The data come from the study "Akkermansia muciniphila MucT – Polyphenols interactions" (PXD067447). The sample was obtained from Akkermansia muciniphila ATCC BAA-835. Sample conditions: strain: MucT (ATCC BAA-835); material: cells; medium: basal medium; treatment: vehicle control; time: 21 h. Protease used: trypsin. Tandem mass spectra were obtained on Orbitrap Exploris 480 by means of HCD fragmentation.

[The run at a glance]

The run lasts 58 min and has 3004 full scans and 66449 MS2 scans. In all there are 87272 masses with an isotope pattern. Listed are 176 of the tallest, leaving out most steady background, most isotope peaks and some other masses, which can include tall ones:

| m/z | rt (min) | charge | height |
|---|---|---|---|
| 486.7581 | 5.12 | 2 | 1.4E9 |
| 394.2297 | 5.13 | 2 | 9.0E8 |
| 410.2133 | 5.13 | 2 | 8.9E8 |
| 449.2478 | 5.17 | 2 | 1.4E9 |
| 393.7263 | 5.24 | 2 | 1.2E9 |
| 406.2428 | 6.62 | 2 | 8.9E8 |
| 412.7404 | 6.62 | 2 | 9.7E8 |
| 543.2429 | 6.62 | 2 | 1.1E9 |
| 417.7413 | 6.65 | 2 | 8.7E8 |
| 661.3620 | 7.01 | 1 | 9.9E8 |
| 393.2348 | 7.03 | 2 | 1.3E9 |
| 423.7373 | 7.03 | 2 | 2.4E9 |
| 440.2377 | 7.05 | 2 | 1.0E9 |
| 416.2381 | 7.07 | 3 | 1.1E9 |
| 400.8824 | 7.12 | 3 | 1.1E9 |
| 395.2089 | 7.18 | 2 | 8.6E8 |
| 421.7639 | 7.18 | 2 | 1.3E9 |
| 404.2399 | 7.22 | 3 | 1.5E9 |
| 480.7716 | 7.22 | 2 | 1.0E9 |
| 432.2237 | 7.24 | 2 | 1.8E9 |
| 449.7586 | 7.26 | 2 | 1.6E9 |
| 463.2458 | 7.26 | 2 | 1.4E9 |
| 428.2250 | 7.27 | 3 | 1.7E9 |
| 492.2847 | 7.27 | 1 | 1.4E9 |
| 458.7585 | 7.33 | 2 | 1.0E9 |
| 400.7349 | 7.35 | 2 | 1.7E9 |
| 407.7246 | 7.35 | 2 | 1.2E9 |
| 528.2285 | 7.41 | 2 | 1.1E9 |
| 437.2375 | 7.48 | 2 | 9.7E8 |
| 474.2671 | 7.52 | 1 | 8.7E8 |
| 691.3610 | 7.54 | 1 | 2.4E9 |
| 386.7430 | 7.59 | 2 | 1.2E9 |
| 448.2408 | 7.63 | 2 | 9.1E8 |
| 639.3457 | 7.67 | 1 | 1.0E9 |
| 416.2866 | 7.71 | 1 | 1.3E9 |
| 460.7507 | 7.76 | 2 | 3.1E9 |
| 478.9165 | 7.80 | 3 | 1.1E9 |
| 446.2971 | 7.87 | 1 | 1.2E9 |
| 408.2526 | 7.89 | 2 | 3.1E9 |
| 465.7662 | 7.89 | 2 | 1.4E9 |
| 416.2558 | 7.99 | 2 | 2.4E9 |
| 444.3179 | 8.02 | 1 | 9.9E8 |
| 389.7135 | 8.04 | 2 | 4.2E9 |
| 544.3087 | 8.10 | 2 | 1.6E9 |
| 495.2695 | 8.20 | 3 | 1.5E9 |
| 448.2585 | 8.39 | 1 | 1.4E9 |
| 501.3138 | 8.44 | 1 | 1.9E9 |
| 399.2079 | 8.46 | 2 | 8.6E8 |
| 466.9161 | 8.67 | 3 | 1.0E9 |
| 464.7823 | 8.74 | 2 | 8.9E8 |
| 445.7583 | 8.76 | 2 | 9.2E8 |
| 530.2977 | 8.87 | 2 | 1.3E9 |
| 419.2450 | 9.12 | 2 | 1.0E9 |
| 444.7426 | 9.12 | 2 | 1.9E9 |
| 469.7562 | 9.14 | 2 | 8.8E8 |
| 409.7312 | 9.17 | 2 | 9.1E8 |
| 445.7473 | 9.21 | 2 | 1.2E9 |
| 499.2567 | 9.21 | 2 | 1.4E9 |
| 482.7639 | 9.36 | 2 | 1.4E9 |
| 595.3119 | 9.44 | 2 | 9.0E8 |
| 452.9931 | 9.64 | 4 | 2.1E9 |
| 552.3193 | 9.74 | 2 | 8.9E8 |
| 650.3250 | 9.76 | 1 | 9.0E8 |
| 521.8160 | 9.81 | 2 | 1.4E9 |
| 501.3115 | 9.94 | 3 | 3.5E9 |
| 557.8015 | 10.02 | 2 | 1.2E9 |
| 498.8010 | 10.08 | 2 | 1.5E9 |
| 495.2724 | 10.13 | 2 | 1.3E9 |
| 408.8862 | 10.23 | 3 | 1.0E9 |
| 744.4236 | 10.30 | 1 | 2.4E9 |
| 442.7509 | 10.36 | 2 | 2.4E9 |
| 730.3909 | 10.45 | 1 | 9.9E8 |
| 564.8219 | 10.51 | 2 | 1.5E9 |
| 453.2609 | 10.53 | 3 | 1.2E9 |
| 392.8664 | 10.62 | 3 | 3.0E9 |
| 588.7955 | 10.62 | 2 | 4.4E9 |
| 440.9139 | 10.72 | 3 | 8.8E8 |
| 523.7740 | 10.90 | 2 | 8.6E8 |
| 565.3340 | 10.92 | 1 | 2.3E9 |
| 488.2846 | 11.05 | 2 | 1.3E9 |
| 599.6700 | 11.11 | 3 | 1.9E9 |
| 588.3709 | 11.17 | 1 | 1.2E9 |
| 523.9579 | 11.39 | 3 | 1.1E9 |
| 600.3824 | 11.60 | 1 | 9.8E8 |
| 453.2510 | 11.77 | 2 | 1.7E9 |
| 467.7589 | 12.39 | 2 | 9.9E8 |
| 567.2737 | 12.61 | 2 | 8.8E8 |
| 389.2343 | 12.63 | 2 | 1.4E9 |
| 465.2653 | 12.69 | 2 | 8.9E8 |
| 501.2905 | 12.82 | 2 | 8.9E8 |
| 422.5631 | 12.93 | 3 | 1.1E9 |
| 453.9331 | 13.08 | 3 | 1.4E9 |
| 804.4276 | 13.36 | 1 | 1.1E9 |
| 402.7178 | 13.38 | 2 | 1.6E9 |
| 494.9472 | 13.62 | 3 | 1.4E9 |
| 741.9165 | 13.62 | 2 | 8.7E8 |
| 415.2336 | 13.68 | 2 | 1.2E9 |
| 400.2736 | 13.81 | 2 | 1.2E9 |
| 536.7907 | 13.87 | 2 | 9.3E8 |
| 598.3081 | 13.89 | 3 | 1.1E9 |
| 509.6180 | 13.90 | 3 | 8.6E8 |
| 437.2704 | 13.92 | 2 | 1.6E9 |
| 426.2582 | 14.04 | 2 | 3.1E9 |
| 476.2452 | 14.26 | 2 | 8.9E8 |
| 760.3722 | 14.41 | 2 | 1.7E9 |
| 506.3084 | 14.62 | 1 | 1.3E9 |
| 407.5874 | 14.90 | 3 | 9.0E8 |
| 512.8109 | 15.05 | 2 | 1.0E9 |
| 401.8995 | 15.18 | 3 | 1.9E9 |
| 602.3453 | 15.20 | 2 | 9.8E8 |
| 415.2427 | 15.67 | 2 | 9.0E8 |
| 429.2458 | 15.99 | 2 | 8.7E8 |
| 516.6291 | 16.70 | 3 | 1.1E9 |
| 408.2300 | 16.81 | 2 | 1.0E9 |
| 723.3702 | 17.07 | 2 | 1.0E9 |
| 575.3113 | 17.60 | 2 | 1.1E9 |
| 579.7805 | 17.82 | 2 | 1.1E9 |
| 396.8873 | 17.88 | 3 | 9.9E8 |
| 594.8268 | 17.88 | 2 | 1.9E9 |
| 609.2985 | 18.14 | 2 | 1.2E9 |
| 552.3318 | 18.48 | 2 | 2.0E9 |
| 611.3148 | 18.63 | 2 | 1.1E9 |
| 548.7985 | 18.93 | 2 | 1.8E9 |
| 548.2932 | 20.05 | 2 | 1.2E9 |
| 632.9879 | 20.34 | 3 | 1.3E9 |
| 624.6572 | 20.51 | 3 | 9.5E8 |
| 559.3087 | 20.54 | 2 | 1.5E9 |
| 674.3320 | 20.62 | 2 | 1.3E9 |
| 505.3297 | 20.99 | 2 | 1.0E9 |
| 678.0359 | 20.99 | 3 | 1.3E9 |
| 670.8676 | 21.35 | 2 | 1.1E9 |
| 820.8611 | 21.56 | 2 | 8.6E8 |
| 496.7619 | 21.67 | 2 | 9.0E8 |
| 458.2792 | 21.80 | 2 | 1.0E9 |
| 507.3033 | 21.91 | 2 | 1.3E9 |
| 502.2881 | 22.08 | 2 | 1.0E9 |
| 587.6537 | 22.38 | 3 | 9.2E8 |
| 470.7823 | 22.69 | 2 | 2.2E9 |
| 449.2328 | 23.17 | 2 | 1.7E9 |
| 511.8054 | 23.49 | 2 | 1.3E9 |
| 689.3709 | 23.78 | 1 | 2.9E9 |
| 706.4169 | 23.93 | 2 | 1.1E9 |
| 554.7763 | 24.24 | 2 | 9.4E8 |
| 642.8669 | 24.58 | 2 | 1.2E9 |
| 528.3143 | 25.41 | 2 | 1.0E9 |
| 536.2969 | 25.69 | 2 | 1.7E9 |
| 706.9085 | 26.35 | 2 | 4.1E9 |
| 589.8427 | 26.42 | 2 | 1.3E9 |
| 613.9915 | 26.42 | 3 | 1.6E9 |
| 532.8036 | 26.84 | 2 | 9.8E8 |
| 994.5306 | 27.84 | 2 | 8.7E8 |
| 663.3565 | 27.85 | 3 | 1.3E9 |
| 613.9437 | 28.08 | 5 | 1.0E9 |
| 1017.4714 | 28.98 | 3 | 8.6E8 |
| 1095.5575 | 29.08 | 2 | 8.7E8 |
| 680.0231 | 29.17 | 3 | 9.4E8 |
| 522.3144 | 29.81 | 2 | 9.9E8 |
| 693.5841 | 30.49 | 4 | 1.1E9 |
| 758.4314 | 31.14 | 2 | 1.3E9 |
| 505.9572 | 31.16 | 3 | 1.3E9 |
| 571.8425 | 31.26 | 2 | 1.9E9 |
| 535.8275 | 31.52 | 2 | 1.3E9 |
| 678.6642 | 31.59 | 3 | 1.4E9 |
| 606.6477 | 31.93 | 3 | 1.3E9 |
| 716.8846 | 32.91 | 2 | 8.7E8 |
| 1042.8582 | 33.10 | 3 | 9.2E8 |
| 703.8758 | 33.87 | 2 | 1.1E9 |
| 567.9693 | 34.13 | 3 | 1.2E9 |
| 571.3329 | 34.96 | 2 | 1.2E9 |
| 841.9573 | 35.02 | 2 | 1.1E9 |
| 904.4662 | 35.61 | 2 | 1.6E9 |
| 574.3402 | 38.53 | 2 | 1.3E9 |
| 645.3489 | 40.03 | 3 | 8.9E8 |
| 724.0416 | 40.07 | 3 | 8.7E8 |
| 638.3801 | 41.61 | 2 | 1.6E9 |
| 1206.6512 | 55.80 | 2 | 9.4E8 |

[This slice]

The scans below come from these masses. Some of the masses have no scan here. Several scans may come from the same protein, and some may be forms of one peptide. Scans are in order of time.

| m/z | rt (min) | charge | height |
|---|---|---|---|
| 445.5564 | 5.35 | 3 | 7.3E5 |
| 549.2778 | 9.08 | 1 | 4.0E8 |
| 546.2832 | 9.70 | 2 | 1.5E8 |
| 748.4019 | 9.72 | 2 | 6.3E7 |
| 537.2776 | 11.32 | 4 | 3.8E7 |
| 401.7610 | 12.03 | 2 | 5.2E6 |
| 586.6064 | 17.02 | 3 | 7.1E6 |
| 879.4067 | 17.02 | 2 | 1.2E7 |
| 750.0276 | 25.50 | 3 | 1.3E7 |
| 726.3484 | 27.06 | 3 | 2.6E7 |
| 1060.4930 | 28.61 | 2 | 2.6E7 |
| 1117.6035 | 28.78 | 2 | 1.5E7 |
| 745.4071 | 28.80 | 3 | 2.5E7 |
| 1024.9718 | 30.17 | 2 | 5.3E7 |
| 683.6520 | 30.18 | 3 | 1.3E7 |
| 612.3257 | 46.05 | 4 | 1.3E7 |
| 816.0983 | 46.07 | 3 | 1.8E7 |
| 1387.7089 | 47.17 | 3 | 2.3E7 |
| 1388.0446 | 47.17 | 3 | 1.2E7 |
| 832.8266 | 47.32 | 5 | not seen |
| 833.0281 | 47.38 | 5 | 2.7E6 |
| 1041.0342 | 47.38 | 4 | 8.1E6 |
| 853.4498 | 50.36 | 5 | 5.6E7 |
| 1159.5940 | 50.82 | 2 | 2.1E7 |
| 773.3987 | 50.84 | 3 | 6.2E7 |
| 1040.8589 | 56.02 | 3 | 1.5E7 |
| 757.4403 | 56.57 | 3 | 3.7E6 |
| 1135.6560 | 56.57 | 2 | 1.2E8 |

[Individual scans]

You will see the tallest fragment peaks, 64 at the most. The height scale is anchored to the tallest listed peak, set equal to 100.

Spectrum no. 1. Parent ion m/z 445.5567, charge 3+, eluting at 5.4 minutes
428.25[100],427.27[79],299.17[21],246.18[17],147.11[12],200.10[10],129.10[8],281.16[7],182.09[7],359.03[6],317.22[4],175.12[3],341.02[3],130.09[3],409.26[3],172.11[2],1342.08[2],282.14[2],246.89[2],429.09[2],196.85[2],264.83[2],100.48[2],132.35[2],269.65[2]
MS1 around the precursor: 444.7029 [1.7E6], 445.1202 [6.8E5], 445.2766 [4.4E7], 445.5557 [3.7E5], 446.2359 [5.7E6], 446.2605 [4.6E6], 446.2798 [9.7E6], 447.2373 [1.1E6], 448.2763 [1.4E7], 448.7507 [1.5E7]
Annotated peaks: no assignments
Best candidate: no confident match

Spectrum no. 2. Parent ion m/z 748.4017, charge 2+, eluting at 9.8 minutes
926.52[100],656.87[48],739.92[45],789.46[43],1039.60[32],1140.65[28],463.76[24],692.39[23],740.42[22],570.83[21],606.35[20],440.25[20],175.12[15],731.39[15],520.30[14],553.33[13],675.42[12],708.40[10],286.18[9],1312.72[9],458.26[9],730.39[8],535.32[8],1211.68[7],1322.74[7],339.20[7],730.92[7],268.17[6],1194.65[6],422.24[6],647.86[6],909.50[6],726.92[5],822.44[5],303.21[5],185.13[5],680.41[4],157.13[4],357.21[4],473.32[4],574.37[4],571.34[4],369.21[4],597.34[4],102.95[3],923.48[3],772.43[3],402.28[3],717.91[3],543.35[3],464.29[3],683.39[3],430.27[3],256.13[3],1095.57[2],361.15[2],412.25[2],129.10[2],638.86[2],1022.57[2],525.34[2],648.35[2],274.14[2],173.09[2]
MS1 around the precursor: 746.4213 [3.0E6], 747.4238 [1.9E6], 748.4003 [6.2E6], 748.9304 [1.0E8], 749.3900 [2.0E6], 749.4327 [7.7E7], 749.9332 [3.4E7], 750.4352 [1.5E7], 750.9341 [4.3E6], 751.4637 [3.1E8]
Annotated peaks: no assignments
Best candidate: no confident match
Seems to contain ions of: LATATIHNTTAVKR/2 at m/z 748.93, with y1 175.12, b2 185.13, b3 286.18, y2 303.21, b4 357.21, y3 402.28, b5 458.26, y4 473.32, b6 571.34, y5 574.37, y6 675.42, b7 708.40, y7 789.46, b8 822.44, y8 926.52, y9 1039.60, b11 1095.57, y10 1140.65, b12 1194.65, y11 1211.68, b13 1322.74

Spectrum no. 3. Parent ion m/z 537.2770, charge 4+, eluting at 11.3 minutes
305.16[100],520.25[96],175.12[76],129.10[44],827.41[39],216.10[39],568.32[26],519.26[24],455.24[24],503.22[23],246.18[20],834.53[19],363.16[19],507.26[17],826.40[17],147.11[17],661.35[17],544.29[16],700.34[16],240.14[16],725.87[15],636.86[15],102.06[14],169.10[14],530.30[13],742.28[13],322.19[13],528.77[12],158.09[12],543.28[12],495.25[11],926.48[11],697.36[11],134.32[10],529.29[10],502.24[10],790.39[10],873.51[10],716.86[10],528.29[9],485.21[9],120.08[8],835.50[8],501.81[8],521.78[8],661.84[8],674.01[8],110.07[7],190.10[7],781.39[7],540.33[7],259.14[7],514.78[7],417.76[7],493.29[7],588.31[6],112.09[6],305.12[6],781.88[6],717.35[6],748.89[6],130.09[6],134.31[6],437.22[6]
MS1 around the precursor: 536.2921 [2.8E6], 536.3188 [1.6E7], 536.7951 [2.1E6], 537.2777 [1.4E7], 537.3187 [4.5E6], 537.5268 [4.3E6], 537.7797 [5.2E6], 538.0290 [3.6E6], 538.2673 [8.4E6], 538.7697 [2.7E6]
Annotated peaks: no assignments
Best candidate: no reliable match

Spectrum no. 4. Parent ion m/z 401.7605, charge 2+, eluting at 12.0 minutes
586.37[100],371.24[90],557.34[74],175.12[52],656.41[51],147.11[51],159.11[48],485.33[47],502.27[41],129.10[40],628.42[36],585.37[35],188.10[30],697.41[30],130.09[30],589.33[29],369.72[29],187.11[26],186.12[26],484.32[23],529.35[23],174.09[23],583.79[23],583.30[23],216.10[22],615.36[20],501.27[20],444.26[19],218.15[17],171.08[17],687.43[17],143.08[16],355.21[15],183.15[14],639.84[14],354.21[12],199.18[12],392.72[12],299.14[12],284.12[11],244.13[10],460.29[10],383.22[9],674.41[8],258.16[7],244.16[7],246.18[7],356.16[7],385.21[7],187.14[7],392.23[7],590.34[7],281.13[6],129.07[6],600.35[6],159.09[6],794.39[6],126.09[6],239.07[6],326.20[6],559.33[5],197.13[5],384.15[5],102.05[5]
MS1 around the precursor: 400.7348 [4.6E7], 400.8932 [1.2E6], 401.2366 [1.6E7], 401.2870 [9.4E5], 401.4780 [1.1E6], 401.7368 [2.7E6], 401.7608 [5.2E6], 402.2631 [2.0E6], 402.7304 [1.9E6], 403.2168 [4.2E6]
Annotated peaks: no assignments
Best candidate: none found

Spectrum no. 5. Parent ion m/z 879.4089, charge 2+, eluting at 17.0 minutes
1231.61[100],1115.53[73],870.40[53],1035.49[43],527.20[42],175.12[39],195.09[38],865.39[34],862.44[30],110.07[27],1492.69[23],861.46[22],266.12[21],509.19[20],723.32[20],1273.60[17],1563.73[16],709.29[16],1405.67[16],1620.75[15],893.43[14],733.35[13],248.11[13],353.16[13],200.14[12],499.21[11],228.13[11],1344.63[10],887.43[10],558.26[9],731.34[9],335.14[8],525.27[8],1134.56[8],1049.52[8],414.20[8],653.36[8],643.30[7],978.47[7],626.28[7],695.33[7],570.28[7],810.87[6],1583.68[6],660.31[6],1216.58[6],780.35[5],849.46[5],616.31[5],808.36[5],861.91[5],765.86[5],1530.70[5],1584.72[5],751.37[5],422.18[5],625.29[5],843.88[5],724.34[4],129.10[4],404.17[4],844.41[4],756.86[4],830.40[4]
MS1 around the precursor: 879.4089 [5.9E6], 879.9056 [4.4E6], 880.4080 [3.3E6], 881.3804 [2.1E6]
Annotated peaks:
imm(H) 110.07
y1 175.12
a2 200.14
b2 228.13
b4 414.20
y11++ 558.26
b7-H2O 625.29
b7-NH3 626.28
b7 643.30
y6 660.31
b8-NH3 723.32
y7 731.34
y16-H2O++ 756.86
y16++ 765.86
y8 830.40
precursor-H2O++ 870.40
y9 887.43
y11 1115.53
y12 1216.58
y13 1273.60
y14 1344.63
y16 1530.70
Best candidate: NLGEAGTPMGVASSSSHR, probability 90%

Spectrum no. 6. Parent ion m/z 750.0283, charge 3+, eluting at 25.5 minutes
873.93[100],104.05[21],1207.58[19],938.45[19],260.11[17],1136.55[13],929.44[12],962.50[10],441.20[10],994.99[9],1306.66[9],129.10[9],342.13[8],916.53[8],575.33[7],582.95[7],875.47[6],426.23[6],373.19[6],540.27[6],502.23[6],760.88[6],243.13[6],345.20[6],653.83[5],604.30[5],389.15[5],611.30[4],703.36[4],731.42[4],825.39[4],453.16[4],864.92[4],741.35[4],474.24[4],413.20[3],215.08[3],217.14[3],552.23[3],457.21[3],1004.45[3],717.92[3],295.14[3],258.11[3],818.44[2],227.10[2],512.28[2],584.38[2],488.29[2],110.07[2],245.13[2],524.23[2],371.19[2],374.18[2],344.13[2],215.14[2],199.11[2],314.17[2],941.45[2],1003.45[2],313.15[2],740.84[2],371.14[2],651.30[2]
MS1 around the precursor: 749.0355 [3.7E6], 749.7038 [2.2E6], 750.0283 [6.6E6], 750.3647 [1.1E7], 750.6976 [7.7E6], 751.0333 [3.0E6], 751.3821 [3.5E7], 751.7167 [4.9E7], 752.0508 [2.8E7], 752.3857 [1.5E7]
Annotated peaks:
imm(M) 104.05
y1-H2O 129.10
internal EP-CO 199.11
internal LE-CO 215.14
internal ML-CO 217.14
internal EP 227.10
internal LE 243.13
internal ML 245.13
b3 260.11
internal DVV 314.17
internal PED 342.13
a4 345.20
b4 373.19
internal PEDV 441.20
a5 474.24
y5 488.29
b5 502.23
internal PEDVV 540.27
y6 575.33
y13++ 604.30
internal PEDVVA 611.30
y14++ 653.83
y15++ 703.36
y8 731.42
y16++ 760.88
y9 818.44
y17++ 825.39
y18-H2O++ 864.92
y18++ 873.93
y10 875.47
y19-H2O++ 929.44
y19++ 938.45
y11 962.50
y20++ 994.99
y12 1136.55
y13 1207.58
y14 1306.66
Best candidate: AGMLEPEDVVAC[Propionamide]SGSGVSGAGRK, probability 90%

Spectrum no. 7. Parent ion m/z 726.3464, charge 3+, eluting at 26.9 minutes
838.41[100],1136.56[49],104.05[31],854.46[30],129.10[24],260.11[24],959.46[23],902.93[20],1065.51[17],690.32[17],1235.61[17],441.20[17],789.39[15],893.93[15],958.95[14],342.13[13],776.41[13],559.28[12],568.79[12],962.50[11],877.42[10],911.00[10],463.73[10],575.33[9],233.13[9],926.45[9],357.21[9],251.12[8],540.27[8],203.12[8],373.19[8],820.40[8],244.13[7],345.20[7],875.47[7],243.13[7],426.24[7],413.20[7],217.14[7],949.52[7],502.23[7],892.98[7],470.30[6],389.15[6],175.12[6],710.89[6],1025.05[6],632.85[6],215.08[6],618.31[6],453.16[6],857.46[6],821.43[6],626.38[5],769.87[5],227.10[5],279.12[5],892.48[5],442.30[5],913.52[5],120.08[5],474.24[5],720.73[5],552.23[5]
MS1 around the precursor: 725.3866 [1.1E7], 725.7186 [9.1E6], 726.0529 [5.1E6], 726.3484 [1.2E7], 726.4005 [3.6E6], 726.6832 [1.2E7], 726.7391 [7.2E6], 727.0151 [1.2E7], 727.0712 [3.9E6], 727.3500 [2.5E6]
Compared with scan 6, the neutral mass is about 71.05 Da lighter. Recurring here: scan 6's b3, b4, b5, y6, y10 and y11. Moved by the same mass, divided by the ion's charge: that scan's y12 to 1065.51, y14 to 1235.61, y14++ to 618.31, y18++ to 838.41, y19++ to 902.93.
Annotated peaks:
imm(M) 104.05
y1-H2O 129.10
internal EP 227.10
internal LE 243.13
internal SGV 244.13
b3 260.11
internal PED 342.13
b4 373.19
internal PEDV 441.20
a5 474.24
b5 502.23
internal PEDVV 540.27
y6 575.33
y14++ 618.31
y18++ 838.41
y10-H2O 857.46
y10 875.47
y19-H2O++ 893.93
y19++ 902.93
y11 962.50
y12 1065.51
y14 1235.61
Best candidate: AGMLEPEDVVACSGSGVSGAGRK, probability 90%

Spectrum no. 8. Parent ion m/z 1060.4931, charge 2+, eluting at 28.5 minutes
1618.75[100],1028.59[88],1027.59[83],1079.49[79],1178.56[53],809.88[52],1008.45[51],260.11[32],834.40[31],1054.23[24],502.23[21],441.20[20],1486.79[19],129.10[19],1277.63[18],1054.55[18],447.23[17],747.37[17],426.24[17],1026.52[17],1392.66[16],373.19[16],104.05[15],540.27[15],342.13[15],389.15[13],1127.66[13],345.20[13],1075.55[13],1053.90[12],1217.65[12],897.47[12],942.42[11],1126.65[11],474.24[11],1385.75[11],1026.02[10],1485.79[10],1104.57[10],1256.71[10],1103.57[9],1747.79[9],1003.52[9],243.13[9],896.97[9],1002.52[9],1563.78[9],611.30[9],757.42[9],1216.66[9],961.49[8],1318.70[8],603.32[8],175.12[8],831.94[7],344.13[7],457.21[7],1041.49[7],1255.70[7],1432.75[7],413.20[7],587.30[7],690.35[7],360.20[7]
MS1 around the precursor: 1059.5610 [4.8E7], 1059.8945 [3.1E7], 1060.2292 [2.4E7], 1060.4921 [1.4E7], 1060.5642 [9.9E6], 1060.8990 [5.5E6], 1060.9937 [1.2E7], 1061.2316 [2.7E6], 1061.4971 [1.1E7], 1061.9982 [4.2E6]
Relative to scan 6, the neutral mass is about 128.09 Da lighter. The peaks in common include scan 6's b3, b4 and b5. Shifted by that mass: that scan's y5 to 360.20 (y4 here), y6 to 447.23 (y5 here), y8 to 603.32 (y7 here), y9 to 690.35 (y8 here), y10 to 747.37 (y9 here).
Annotated peaks:
imm(M) 104.05
y1 175.12
internal LE 243.13
b3 260.11
internal PED 342.13
a4 345.20
y4 360.20
b4 373.19
internal PEDV 441.20
y5 447.23
a5 474.24
b5 502.23
internal PEDVV 540.27
y7 603.32
internal PEDVVA 611.30
y8 690.35
y9 747.37
y17++ 809.88
y10 834.40
b9 942.42
y11 1008.45
b10 1041.49
y12 1079.49
y13 1178.56
y14 1277.63
y15 1392.66
y17 1618.75
y18 1747.79
Best candidate: AGMLEPEDVVAC[Propionamide]SGSGVSGAGR, probability 90%

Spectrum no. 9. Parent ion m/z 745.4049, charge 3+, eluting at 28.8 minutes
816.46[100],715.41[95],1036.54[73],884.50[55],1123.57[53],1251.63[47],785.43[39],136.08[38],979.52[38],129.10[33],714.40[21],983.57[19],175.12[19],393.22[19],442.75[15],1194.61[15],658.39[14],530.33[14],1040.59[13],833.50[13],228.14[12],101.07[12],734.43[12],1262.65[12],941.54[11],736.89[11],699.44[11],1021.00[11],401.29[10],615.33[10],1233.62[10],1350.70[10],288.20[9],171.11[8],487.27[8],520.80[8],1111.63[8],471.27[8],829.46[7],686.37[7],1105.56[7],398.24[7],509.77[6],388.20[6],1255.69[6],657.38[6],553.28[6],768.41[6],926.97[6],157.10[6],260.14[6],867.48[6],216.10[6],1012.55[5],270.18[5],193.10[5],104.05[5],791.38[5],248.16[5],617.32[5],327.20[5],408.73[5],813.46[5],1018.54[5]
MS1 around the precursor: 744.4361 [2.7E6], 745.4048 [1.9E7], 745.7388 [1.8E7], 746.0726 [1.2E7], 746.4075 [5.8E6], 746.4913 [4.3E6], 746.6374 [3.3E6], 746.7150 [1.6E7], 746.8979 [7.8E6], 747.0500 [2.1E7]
Annotated peaks:
imm(Q) 101.07
imm(M) 104.05
internal VG-CO 129.10
imm(Y) 136.08
internal VG 157.10
internal VA 171.11
y1 175.12
internal GAS 216.10
internal QV 228.14
b2 260.14
internal VAV 270.18
y2 288.20
internal VQV 327.20
b3 388.20
b7++ 393.22
internal VQVA 398.24
y3 401.29
y7++ 408.73
b8++ 442.75
b4 487.27
y9-H2O++ 509.77
b10++ 520.80
y4 530.33
y10-H2O++ 553.28
b5 615.33
y12-H2O++ 617.32
y5 658.39
b6 714.40
y6 715.41
b7-NH3 768.41
b7 785.43
y7 816.46
b8-NH3 867.48
b8 884.50
y8 979.52
b9 983.57
y9-H2O 1018.54
y9 1036.54
b10 1040.59
y10-H2O 1105.56
b11 1111.63
y10 1123.57
y11 1194.61
y12-H2O 1233.62
y12 1251.63
b13 1255.69
y13 1350.70
Best candidate: MKQVQVAVVGASGYTGQELLR, probability 98%

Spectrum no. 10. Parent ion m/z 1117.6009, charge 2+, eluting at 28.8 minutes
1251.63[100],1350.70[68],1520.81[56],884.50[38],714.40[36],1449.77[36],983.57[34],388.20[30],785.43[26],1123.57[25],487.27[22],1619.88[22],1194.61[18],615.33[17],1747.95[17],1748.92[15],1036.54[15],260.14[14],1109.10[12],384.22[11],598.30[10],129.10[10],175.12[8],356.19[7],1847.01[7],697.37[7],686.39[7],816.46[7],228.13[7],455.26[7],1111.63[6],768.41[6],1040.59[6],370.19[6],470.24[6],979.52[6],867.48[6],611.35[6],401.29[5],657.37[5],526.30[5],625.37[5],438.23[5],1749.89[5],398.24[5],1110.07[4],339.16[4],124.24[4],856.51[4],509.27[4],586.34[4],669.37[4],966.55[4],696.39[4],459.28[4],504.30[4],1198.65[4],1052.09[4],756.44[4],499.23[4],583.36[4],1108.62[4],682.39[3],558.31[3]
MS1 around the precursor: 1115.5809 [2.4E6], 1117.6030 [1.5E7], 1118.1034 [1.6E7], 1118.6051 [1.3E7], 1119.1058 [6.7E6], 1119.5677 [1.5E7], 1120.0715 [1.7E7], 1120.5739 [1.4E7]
The same neutral mass as scan 9, at another charge and at about the same time. Recurring here: that scan's y3, y7, y8, y9, y10, y11, y12 and y13.
Annotated peaks:
y1 175.12
internal QV 228.13
b2 260.14
b3-H2O 370.19
b3 388.20
internal VQVA 398.24
y3 401.29
internal QVQV 455.26
b4-NH3 470.24
b4 487.27
b5-NH3 598.30
b5 615.33
b6-H2O 696.39
b6-NH3 697.37
b6 714.40
b7-NH3 768.41
b7 785.43
y7 816.46
a8 856.51
b8-NH3 867.48
b8 884.50
b9-NH3 966.55
y8 979.52
b9 983.57
y9 1036.54
b10 1040.59
y20++ 1052.09
precursor-NH3++ 1109.10
b11 1111.63
y10 1123.57
y11 1194.61
b12 1198.65
y12 1251.63
y13 1350.70
y14 1449.77
y15 1520.81
y16 1619.88
y17 1747.95
y18 1847.01
Best candidate: MKQVQVAVVGASGYTGQELLR, probability 99%

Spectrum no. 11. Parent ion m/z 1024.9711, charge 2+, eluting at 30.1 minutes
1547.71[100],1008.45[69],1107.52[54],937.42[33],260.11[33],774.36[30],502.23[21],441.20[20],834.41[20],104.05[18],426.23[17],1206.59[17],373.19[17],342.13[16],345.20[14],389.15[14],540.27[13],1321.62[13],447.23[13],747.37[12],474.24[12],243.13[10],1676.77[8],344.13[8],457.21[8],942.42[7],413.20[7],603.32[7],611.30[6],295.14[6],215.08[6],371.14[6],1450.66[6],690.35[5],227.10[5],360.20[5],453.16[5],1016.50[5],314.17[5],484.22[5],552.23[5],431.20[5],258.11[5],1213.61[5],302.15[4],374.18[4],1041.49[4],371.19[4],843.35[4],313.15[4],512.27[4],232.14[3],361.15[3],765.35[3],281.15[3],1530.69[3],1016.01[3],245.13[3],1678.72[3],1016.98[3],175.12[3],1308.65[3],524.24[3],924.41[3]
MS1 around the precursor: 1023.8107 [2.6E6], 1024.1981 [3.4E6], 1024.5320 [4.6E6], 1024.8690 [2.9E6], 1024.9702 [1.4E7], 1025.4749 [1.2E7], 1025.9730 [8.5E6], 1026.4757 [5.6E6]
Relative to scan 8, the neutral mass is about 71.04 Da lighter. The peaks in common include scan 8's b10, y1, y4, y5, y7, y8, y9 and y10. Moved by the same mass: that scan's y11 to 937.42, y12 to 1008.45, y13 to 1107.52, y14 to 1206.59, y15 to 1321.62.
Annotated peaks:
imm(M) 104.05
y1 175.12
internal EP 227.10
y2 232.14
internal LE 243.13
internal ML 245.13
b3 260.11
internal GML 302.15
internal DVV 314.17
internal PED 342.13
a4 345.20
y4 360.20
internal VACS 361.15
b4 373.19
internal GMLE 431.20
internal PEDV 441.20
y5 447.23
a5 474.24
b5-H2O 484.22
b5 502.23
internal PEDVV 540.27
y7 603.32
internal PEDVVA 611.30
y8 690.35
y9 747.37
y17-H2O++ 765.35
y17++ 774.36
y10 834.41
b8 843.35
b9-H2O 924.41
y11 937.42
b9 942.42
y12 1008.45
b10 1041.49
y13 1107.52
y14 1206.59
y15 1321.62
y16 1450.66
y17-NH3 1530.69
y17 1547.71
y18 1676.77
Best candidate: AGMLEPEDVVACSGSGVSGAGR, probability 99%

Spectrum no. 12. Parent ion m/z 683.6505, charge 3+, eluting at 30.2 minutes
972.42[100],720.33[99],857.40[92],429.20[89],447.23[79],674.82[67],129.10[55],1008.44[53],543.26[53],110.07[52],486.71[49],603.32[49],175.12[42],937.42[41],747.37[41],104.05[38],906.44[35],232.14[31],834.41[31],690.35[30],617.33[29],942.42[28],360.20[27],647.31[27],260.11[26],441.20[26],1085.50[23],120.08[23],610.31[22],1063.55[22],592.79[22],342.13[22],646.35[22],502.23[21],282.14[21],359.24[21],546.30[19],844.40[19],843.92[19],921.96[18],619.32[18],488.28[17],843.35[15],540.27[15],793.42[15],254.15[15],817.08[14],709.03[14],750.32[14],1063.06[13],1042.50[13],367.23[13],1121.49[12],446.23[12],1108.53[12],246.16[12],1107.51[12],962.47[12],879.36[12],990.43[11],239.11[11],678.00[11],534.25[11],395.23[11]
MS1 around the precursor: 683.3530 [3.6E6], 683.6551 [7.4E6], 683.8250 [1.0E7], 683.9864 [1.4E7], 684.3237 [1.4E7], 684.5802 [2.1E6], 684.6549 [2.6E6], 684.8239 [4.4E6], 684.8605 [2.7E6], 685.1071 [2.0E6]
The same neutral mass as scan 11, at another charge and at about the same time. The peaks in common include that scan's y4, y5, y7, y8, y9, y10, y11 and y13.
Annotated peaks:
imm(M) 104.05
y1 175.12
y2 232.14
b3 260.11
internal PED 342.13
y4 360.20
internal PEDV 441.20
y5 447.23
b5 502.23
internal PEDVV 540.27
y6 546.30
y7 603.32
y8 690.35
y9 747.37
y10 834.41
b8 843.35
y11 937.42
b9 942.42
y13 1107.51
y13 isotope 1108.53
Best candidate: AGMLEPEDVVACSGSGVSGAGR, probability 99%

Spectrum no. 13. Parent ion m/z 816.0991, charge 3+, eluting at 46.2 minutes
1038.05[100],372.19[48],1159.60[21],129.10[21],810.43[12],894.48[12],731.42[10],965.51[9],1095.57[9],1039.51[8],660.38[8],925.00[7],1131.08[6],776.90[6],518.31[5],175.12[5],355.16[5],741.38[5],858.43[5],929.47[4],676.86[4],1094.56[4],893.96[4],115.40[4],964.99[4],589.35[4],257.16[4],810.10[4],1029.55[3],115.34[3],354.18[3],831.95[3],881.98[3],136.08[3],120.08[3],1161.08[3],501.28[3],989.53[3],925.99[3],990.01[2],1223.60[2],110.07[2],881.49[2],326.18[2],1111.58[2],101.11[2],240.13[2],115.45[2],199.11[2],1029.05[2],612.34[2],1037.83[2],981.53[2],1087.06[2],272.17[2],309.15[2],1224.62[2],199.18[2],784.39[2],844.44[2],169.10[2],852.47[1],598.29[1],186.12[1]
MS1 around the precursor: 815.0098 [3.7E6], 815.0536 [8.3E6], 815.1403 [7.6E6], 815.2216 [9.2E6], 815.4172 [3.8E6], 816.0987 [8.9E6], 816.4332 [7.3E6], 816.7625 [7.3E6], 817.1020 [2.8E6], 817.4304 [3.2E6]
Annotated peaks:
a1 101.11
b3-H2O++ 120.08
imm(Y) 136.08
b2-NH3 169.10
y1 175.12
b2 186.12
b3-NH3 240.13
b3 257.16
b4-H2O 354.18
b4-NH3 355.16
b4 372.19
y4-NH3 501.28
y4 518.31
y5 589.35
b6 598.29
b12++ 612.34
y6 660.38
b13++ 676.86
y7 731.42
b14++ 741.38
b15++ 776.90
b8 784.39
precursor-NH3+++ 810.43
y15++ 831.95
b16++ 858.43
y16++ 881.49
b17++ 893.96
y8 894.48
y17++ 925.00
b18++ 929.47
b19++ 964.99
y18++ 989.53
y19-H2O++ 1029.05
y19-NH3++ 1029.55
y19++ 1038.05
b21++ 1087.06
y10 1094.56
y20++ 1095.57
y21++ 1131.08
y22++ 1159.60
y11 1223.60
Best candidate: KGADPESVGRLLEEAYAAAPFVR, probability 99%

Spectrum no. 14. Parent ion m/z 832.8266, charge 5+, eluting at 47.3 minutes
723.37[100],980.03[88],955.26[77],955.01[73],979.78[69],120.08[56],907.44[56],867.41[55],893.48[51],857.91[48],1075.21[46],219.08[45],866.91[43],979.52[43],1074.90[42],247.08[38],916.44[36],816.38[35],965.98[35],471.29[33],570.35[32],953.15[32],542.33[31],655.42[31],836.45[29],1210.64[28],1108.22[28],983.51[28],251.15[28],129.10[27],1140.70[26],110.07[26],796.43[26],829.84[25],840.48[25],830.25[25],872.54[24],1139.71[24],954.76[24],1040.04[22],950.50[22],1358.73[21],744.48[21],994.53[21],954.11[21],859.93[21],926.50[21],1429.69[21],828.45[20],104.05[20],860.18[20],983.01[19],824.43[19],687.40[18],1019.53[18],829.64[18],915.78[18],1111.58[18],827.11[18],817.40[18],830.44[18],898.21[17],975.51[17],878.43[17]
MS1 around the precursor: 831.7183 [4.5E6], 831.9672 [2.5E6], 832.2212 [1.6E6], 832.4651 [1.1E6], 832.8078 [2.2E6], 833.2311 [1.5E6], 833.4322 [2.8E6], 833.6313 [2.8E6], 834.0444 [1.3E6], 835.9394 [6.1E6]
Annotated peaks:
imm(M) 104.05
imm(H) 110.07
imm(F) 120.08
y1-H2O 129.10
b2 251.15
y7 723.37
b15++ 816.38
y8 836.45
b16-H2O++ 857.91
b16++ 866.91
b16++ isotope 867.41
y9 893.48
b17-H2O++ 907.44
b17++ 916.44
y28+++ 953.15
b18++ 965.98
y10 994.53
Best candidate: HLSEIEQELSHAAGETVVM[Oxidation]SFTPHLIPVN[Ammonia-loss]TGICSTITAK, probability 30%; or none of these, probability 70%

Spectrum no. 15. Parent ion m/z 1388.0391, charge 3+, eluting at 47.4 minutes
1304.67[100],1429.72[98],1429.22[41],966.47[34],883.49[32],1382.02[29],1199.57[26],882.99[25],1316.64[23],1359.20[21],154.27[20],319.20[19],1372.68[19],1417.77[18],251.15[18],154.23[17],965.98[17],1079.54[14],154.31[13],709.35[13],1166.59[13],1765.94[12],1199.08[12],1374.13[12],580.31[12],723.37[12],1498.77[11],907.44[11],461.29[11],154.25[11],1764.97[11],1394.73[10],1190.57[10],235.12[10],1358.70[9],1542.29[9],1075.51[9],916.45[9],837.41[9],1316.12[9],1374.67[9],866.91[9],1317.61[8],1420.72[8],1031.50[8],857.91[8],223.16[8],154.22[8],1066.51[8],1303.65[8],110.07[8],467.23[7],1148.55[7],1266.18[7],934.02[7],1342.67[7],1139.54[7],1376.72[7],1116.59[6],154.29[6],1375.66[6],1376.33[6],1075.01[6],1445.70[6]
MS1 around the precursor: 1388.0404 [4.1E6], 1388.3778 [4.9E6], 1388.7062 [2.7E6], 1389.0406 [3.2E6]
Annotated peaks:
imm(H) 110.07
a2 223.16
internal PH 235.12
b2 251.15
y3 319.20
internal PHLI 461.29
b4 467.23
b5 580.31
b6 709.35
y7 723.37
b7 837.41
b16-H2O++ 857.91
b16++ 866.91
y17++ 882.99
y17++ isotope 883.49
b17-H2O++ 907.44
b17++ 916.45
b18++ 965.98
b8 966.47
b19++ 1031.50
b20-NH3++ 1066.51
b20++ 1075.01
b20++ isotope 1075.51
b9 1079.54
b21-H2O++ 1139.54
b21++ 1148.55
b10 1166.59
b22-NH3++ 1190.57
b22++ 1199.08
b22++ isotope 1199.57
b11 1303.65
y13 1304.67
b24++ 1316.12
y26++ 1358.70
y26++ isotope 1359.20
b25++ 1372.68
b12 1374.67
precursor-NH3+++ 1382.02
y14 1417.77
b26-NH3++ 1420.72
b26++ 1429.22
y28++ 1429.72
b13 1445.70
y17 1764.97
Best candidate: HLSEIEQELSHAAGETVVMSFTPHLIPVNTGICSTITAK picked at isotope +1, probability 50%; or none of these, probability 50%

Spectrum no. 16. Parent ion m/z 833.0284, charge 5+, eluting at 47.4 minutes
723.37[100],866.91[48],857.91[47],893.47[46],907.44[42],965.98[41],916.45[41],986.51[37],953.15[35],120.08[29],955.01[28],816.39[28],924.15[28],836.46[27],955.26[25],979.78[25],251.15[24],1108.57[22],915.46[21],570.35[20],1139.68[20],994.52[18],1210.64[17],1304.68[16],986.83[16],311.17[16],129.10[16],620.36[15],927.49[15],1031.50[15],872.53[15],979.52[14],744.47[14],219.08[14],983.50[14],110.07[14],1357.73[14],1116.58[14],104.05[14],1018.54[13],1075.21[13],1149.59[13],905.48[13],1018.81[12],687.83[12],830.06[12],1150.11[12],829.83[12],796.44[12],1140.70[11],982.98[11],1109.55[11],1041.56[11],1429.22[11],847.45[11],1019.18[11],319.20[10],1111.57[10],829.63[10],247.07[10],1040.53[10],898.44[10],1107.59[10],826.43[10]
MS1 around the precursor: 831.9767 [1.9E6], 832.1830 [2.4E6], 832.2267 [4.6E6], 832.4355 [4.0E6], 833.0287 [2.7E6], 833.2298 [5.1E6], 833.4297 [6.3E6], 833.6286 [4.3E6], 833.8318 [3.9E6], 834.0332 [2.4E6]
Annotated peaks:
imm(M) 104.05
imm(H) 110.07
imm(F) 120.08
y1-H2O 129.10
internal MS 219.08
b2 251.15
internal PVN 311.17
y3 319.20
y6 620.36
b12++ 687.83
y7 723.37
b15++ 816.39
precursor-NH3^5 829.63
precursor-NH3^5 isotope 829.83
y8 836.46
b16-H2O++ 857.91
b16++ 866.91
y9 893.47
b17-H2O++ 907.44
b25+++ 915.46
b17++ 916.45
b26+++ 953.15
b18++ 965.98
y10 994.52
b28+++ 1018.54
b19++ 1031.50
y20-H2O++ 1041.56
y11 1108.57
y13 1304.68
b26++ 1429.22
Best candidate: HLSEIEQELSHAAGETVVMSFTPHLIPVNTGICSTITAK, probability 90%

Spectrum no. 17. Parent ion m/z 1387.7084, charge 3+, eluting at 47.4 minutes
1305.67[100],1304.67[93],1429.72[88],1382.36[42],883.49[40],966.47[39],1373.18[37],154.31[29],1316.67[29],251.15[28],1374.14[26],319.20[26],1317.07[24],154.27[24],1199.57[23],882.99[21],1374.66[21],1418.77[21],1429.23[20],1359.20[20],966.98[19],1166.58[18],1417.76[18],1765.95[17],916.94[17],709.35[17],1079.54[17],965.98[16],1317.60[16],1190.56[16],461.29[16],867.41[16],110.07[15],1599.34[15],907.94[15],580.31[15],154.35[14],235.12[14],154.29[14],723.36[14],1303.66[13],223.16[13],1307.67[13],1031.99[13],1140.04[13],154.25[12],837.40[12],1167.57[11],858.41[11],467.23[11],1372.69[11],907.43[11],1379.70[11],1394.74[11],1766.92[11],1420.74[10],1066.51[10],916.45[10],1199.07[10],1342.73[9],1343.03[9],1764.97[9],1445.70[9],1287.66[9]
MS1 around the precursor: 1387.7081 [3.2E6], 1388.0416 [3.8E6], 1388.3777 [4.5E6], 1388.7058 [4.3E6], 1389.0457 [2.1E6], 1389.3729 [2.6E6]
Same neutral mass as scan 16, at another charge and at about the same time. Recurring here: that scan's b2, b17++, b18++, b26++, y3, y7 and y13.
Annotated peaks:
imm(H) 110.07
a2 223.16
internal PH 235.12
b2 251.15
y3 319.20
internal PHLI 461.29
b4 467.23
b5 580.31
b6 709.35
y7 723.36
b7 837.40
b16-NH3++ 858.41
y17++ 882.99
y17++ isotope 883.49
b17-H2O++ 907.43
b17-NH3++ 907.94
b17++ 916.45
b17++ isotope 916.94
b18++ 965.98
b8 966.47
b20-NH3++ 1066.51
b9 1079.54
b21-NH3++ 1140.04
b10 1166.58
b22-NH3++ 1190.56
b22++ 1199.07
b22++ isotope 1199.57
y13-NH3 1287.66
y13 1304.67
y13 isotope 1305.67
b25++ 1372.69
b12 1374.66
y14 1417.76
y14 isotope 1418.77
y28-H2O++ 1420.74
b26++ 1429.23
y28++ 1429.72
b13 1445.70
y17 1764.97
Best candidate: HLSEIEQELSHAAGETVVMSFTPHLIPVNTGICSTITAK, probability 90%

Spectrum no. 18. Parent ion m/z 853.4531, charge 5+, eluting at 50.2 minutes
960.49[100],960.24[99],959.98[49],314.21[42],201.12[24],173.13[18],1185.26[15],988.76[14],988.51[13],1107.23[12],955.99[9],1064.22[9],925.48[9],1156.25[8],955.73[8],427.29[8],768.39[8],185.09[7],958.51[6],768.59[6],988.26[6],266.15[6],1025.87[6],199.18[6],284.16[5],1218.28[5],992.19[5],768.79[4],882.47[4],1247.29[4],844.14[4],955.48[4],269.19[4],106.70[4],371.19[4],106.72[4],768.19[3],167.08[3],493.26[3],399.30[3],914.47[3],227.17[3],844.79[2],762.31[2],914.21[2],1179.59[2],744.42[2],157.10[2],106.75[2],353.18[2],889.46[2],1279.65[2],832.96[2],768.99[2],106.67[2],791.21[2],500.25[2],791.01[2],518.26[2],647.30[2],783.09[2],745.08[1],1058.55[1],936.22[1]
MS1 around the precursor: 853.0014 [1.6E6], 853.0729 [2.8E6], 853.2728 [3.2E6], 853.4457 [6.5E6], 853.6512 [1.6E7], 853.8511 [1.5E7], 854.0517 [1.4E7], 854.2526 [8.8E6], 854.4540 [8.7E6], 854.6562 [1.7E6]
Annotated peaks: no assignments
Best candidate: none found

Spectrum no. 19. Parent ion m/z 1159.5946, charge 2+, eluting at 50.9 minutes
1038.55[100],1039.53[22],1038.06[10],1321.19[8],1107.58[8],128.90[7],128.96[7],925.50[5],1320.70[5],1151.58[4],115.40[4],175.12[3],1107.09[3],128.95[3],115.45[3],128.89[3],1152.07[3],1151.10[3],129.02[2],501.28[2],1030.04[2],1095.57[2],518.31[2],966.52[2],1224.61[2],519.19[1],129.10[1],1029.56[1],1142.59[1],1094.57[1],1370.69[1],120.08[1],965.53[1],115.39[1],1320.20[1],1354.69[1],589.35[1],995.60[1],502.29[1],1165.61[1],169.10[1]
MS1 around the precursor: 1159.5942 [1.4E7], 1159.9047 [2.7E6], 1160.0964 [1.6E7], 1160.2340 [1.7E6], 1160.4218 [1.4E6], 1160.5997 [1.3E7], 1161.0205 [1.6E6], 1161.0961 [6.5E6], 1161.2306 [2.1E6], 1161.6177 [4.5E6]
Compared with scan 13, the neutral mass is about 128.10 Da lighter. Shared peaks include that scan's y1, y4, y5, y10 and y19++.
Annotated peaks:
imm(F) 120.08
y1 175.12
y4-NH3 501.28
y4 518.31
y5 589.35
y9 965.53
y19++ 1038.06
y10 1094.57
b11 1095.57
precursor-NH3++ 1151.10
b12 1224.61
Best candidate: GADPESVGRLLEEAYAAAPFVR, probability 90%

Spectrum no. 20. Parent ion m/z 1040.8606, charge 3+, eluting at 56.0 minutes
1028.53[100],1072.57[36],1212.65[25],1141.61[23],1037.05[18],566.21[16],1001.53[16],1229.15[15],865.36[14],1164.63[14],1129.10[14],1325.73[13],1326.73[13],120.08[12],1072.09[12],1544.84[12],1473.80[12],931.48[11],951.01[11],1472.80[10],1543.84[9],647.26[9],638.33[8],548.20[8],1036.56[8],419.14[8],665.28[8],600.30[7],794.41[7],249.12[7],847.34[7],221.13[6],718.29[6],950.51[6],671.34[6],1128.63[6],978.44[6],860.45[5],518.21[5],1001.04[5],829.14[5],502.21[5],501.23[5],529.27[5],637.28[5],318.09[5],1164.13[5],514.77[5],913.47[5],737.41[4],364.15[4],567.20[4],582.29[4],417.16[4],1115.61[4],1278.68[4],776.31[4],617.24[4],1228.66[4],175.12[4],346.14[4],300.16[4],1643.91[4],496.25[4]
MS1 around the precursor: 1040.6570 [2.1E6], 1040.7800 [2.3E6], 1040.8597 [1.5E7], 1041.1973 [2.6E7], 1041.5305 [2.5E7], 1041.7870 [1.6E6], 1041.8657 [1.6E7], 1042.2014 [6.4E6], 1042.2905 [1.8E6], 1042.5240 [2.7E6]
Annotated peaks:
imm(F) 120.08
y1 175.12
a2 221.13
b2 249.12
internal VEA 300.16
internal DSD 318.09
b3-H2O 346.14
b3 364.15
internal DSDV 417.16
internal TDSD 419.14
y4 496.25
y10++ 514.77
b5-H2O 548.20
b5 566.21
y6 638.33
b6-H2O 647.26
b6 665.28
b7-H2O 776.31
y8 794.41
b8-H2O 847.34
b8 865.36
y9-H2O 913.47
y9 931.48
y19++ 950.51
y19++ isotope 951.01
b9 978.44
y20++ 1001.04
y10 1028.53
y21++ 1036.56
y11 1141.61
y24++ 1164.13
y12 1212.65
y25++ 1228.66
y13 1325.73
y13 isotope 1326.73
y14 1472.80
y14 isotope 1473.80
y15 1543.84
y15 isotope 1544.84
Best candidate: FTDSDVEAIAATGAEVAFLALPHGVAASYAR, probability 99%

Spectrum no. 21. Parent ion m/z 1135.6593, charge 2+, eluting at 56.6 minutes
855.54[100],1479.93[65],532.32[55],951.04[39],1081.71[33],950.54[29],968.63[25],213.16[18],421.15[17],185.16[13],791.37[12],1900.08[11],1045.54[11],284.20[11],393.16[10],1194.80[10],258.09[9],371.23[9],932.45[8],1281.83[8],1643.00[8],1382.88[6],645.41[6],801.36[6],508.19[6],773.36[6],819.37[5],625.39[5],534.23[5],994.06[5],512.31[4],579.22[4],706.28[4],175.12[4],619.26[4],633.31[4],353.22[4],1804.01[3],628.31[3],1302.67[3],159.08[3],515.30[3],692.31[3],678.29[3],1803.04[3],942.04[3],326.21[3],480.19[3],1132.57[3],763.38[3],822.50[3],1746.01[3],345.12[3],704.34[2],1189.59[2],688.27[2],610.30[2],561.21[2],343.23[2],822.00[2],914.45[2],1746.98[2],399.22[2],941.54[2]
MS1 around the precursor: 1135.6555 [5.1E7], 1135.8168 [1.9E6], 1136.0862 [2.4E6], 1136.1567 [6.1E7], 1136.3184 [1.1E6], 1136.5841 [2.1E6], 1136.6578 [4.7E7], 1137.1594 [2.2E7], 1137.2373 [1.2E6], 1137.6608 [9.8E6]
Annotated peaks:
internal AS 159.08
y1 175.12
a2 185.16
b2 213.16
internal PGC 258.09
b3 284.20
a4 343.23
internal SPGC 345.12
b4-H2O 353.22
b4 371.23
internal PTSI 399.22
internal PGCY 421.15
internal PTSIL 512.31
y4-NH3 515.30
y4 532.32
b7-H2O 610.30
internal PGCYPT 619.26
internal PTSILL 625.39
b7 628.31
y5 645.41
a8 763.38
b8-H2O 773.36
b8 791.37
y14++ 822.00
y14++ isotope 822.50
y7 855.54
y17-H2O++ 941.54
y17-H2O++ isotope 942.04
y17++ 950.54
y17++ isotope 951.04
y8 968.63
y18++ 994.06
y9 1081.71
b12 1189.59
y10 1194.80
y11 1281.83
b13 1302.67
y12 1382.88
y13 1479.93
y14 1643.00
y15 1746.01
y16 1803.04
y17 1900.08
Best candidate: IVASPGCYPTSILLPLIPLFR, probability 99%

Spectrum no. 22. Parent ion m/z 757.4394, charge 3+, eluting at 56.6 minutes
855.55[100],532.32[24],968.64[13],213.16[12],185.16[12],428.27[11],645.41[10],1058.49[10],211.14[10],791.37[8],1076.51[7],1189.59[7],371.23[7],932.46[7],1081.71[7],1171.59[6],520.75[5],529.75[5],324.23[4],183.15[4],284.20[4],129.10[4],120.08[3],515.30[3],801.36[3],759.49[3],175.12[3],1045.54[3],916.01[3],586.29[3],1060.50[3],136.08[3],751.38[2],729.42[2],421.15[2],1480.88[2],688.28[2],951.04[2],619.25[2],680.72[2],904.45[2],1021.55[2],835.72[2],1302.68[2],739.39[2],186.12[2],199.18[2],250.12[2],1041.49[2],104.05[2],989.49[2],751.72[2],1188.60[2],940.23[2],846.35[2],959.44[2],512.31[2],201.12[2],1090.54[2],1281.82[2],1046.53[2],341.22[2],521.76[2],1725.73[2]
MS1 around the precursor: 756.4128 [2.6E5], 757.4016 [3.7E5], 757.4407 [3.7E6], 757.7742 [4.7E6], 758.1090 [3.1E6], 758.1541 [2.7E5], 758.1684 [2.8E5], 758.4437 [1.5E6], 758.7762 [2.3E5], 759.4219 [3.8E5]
Same neutral mass as scan 21, in a different charge state and at about the same time. Recurring here: scan 21's b13, y1, y4, y5, y7, y8, y9 and y11.
Annotated peaks:
imm(F) 120.08
imm(Y) 136.08
y1 175.12
internal LP-CO 183.15
a2 185.16
internal SI 201.12
internal LP 211.14
b2 213.16
b3 284.20
internal LLP 324.23
b4 371.23
internal PGCY 421.15
y7++ 428.27
internal PTSIL 512.31
y4-NH3 515.30
y4 532.32
internal PGCYPT 619.25
y5 645.41
b8 791.37
y7 855.55
y8 968.64
b10 989.49
b11-H2O 1058.49
b11 1076.51
y9 1081.71
b12-H2O 1171.59
b12 1189.59
y11 1281.82
b13 1302.68
Best candidate: IVASPGCYPTSILLPLIPLFR, probability 99%

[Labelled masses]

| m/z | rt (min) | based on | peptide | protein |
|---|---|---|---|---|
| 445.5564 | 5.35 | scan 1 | unknown | - |
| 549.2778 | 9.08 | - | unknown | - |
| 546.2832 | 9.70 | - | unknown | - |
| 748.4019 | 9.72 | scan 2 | unknown | - |
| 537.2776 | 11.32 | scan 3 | unknown | - |
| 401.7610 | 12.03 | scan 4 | unknown | - |
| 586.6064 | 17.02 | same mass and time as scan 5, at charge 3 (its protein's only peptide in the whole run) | NLGEAGTPMGVASSSSHR | HAD-superfamily hydrolase, subfamily IA, variant 3 (B2UL57) (rests on one peptide) |
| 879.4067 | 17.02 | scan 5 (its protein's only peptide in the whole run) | NLGEAGTPMGVASSSSHR | HAD-superfamily hydrolase, subfamily IA, variant 3 (B2UL57) (rests on one peptide) |
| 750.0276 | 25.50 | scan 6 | AGMLEPEDVVAC[Propionamide]SGSGVSGAGRK | argC |
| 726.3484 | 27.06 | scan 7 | AGMLEPEDVVACSGSGVSGAGRK | argC |
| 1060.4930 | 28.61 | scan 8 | AGMLEPEDVVAC[Propionamide]SGSGVSGAGR | argC |
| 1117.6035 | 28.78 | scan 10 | MKQVQVAVVGASGYTGQELLR | argC |
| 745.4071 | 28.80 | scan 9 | MKQVQVAVVGASGYTGQELLR | argC |
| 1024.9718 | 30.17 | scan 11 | AGMLEPEDVVACSGSGVSGAGR | argC |
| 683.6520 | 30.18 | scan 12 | AGMLEPEDVVACSGSGVSGAGR | argC |
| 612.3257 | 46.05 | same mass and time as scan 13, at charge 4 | KGADPESVGRLLEEAYAAAPFVR | argC |
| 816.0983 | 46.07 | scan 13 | KGADPESVGRLLEEAYAAAPFVR | argC |
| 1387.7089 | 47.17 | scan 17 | HLSEIEQELSHAAGETVVMSFTPHLIPVNTGICSTITAK | argC |
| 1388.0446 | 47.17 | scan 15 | HLSEIEQELSHAAGETVVMSFTPHLIPVNTGICSTITAK picked at isotope +1 (uncertain) | argC, if the peptide is right |
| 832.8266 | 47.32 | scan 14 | HLSEIEQELSHAAGETVVM[Oxidation]SFTPHLIPVN[Ammonia-loss]TGICSTITAK (only a guess) | argC, if the peptide is right |
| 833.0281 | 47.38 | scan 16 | HLSEIEQELSHAAGETVVMSFTPHLIPVNTGICSTITAK | argC |
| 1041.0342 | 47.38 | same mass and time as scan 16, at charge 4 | HLSEIEQELSHAAGETVVMSFTPHLIPVNTGICSTITAK | argC |
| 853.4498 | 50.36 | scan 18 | unknown | - |
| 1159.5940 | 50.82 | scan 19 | GADPESVGRLLEEAYAAAPFVR | argC |
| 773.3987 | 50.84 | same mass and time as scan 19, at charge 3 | GADPESVGRLLEEAYAAAPFVR | argC |
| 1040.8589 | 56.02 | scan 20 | FTDSDVEAIAATGAEVAFLALPHGVAASYAR | argC |
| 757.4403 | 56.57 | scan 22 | IVASPGCYPTSILLPLIPLFR | argC |
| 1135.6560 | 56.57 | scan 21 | IVASPGCYPTSILLPLIPLFR | argC |

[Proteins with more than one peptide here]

- Scans 6, 7, 8, 9, 10, 11, 12, 13, 16, 17, 19, 20, 21 and 22: 8 peptides of N-acetyl-gamma-glutamyl-phosphate reductase (argC, B2UKZ6). These scans cover residues 1-21, 61-91, 149-192, 216-254 and 257-279 of its 347 residues. Scans 14 and 15 may belong here too.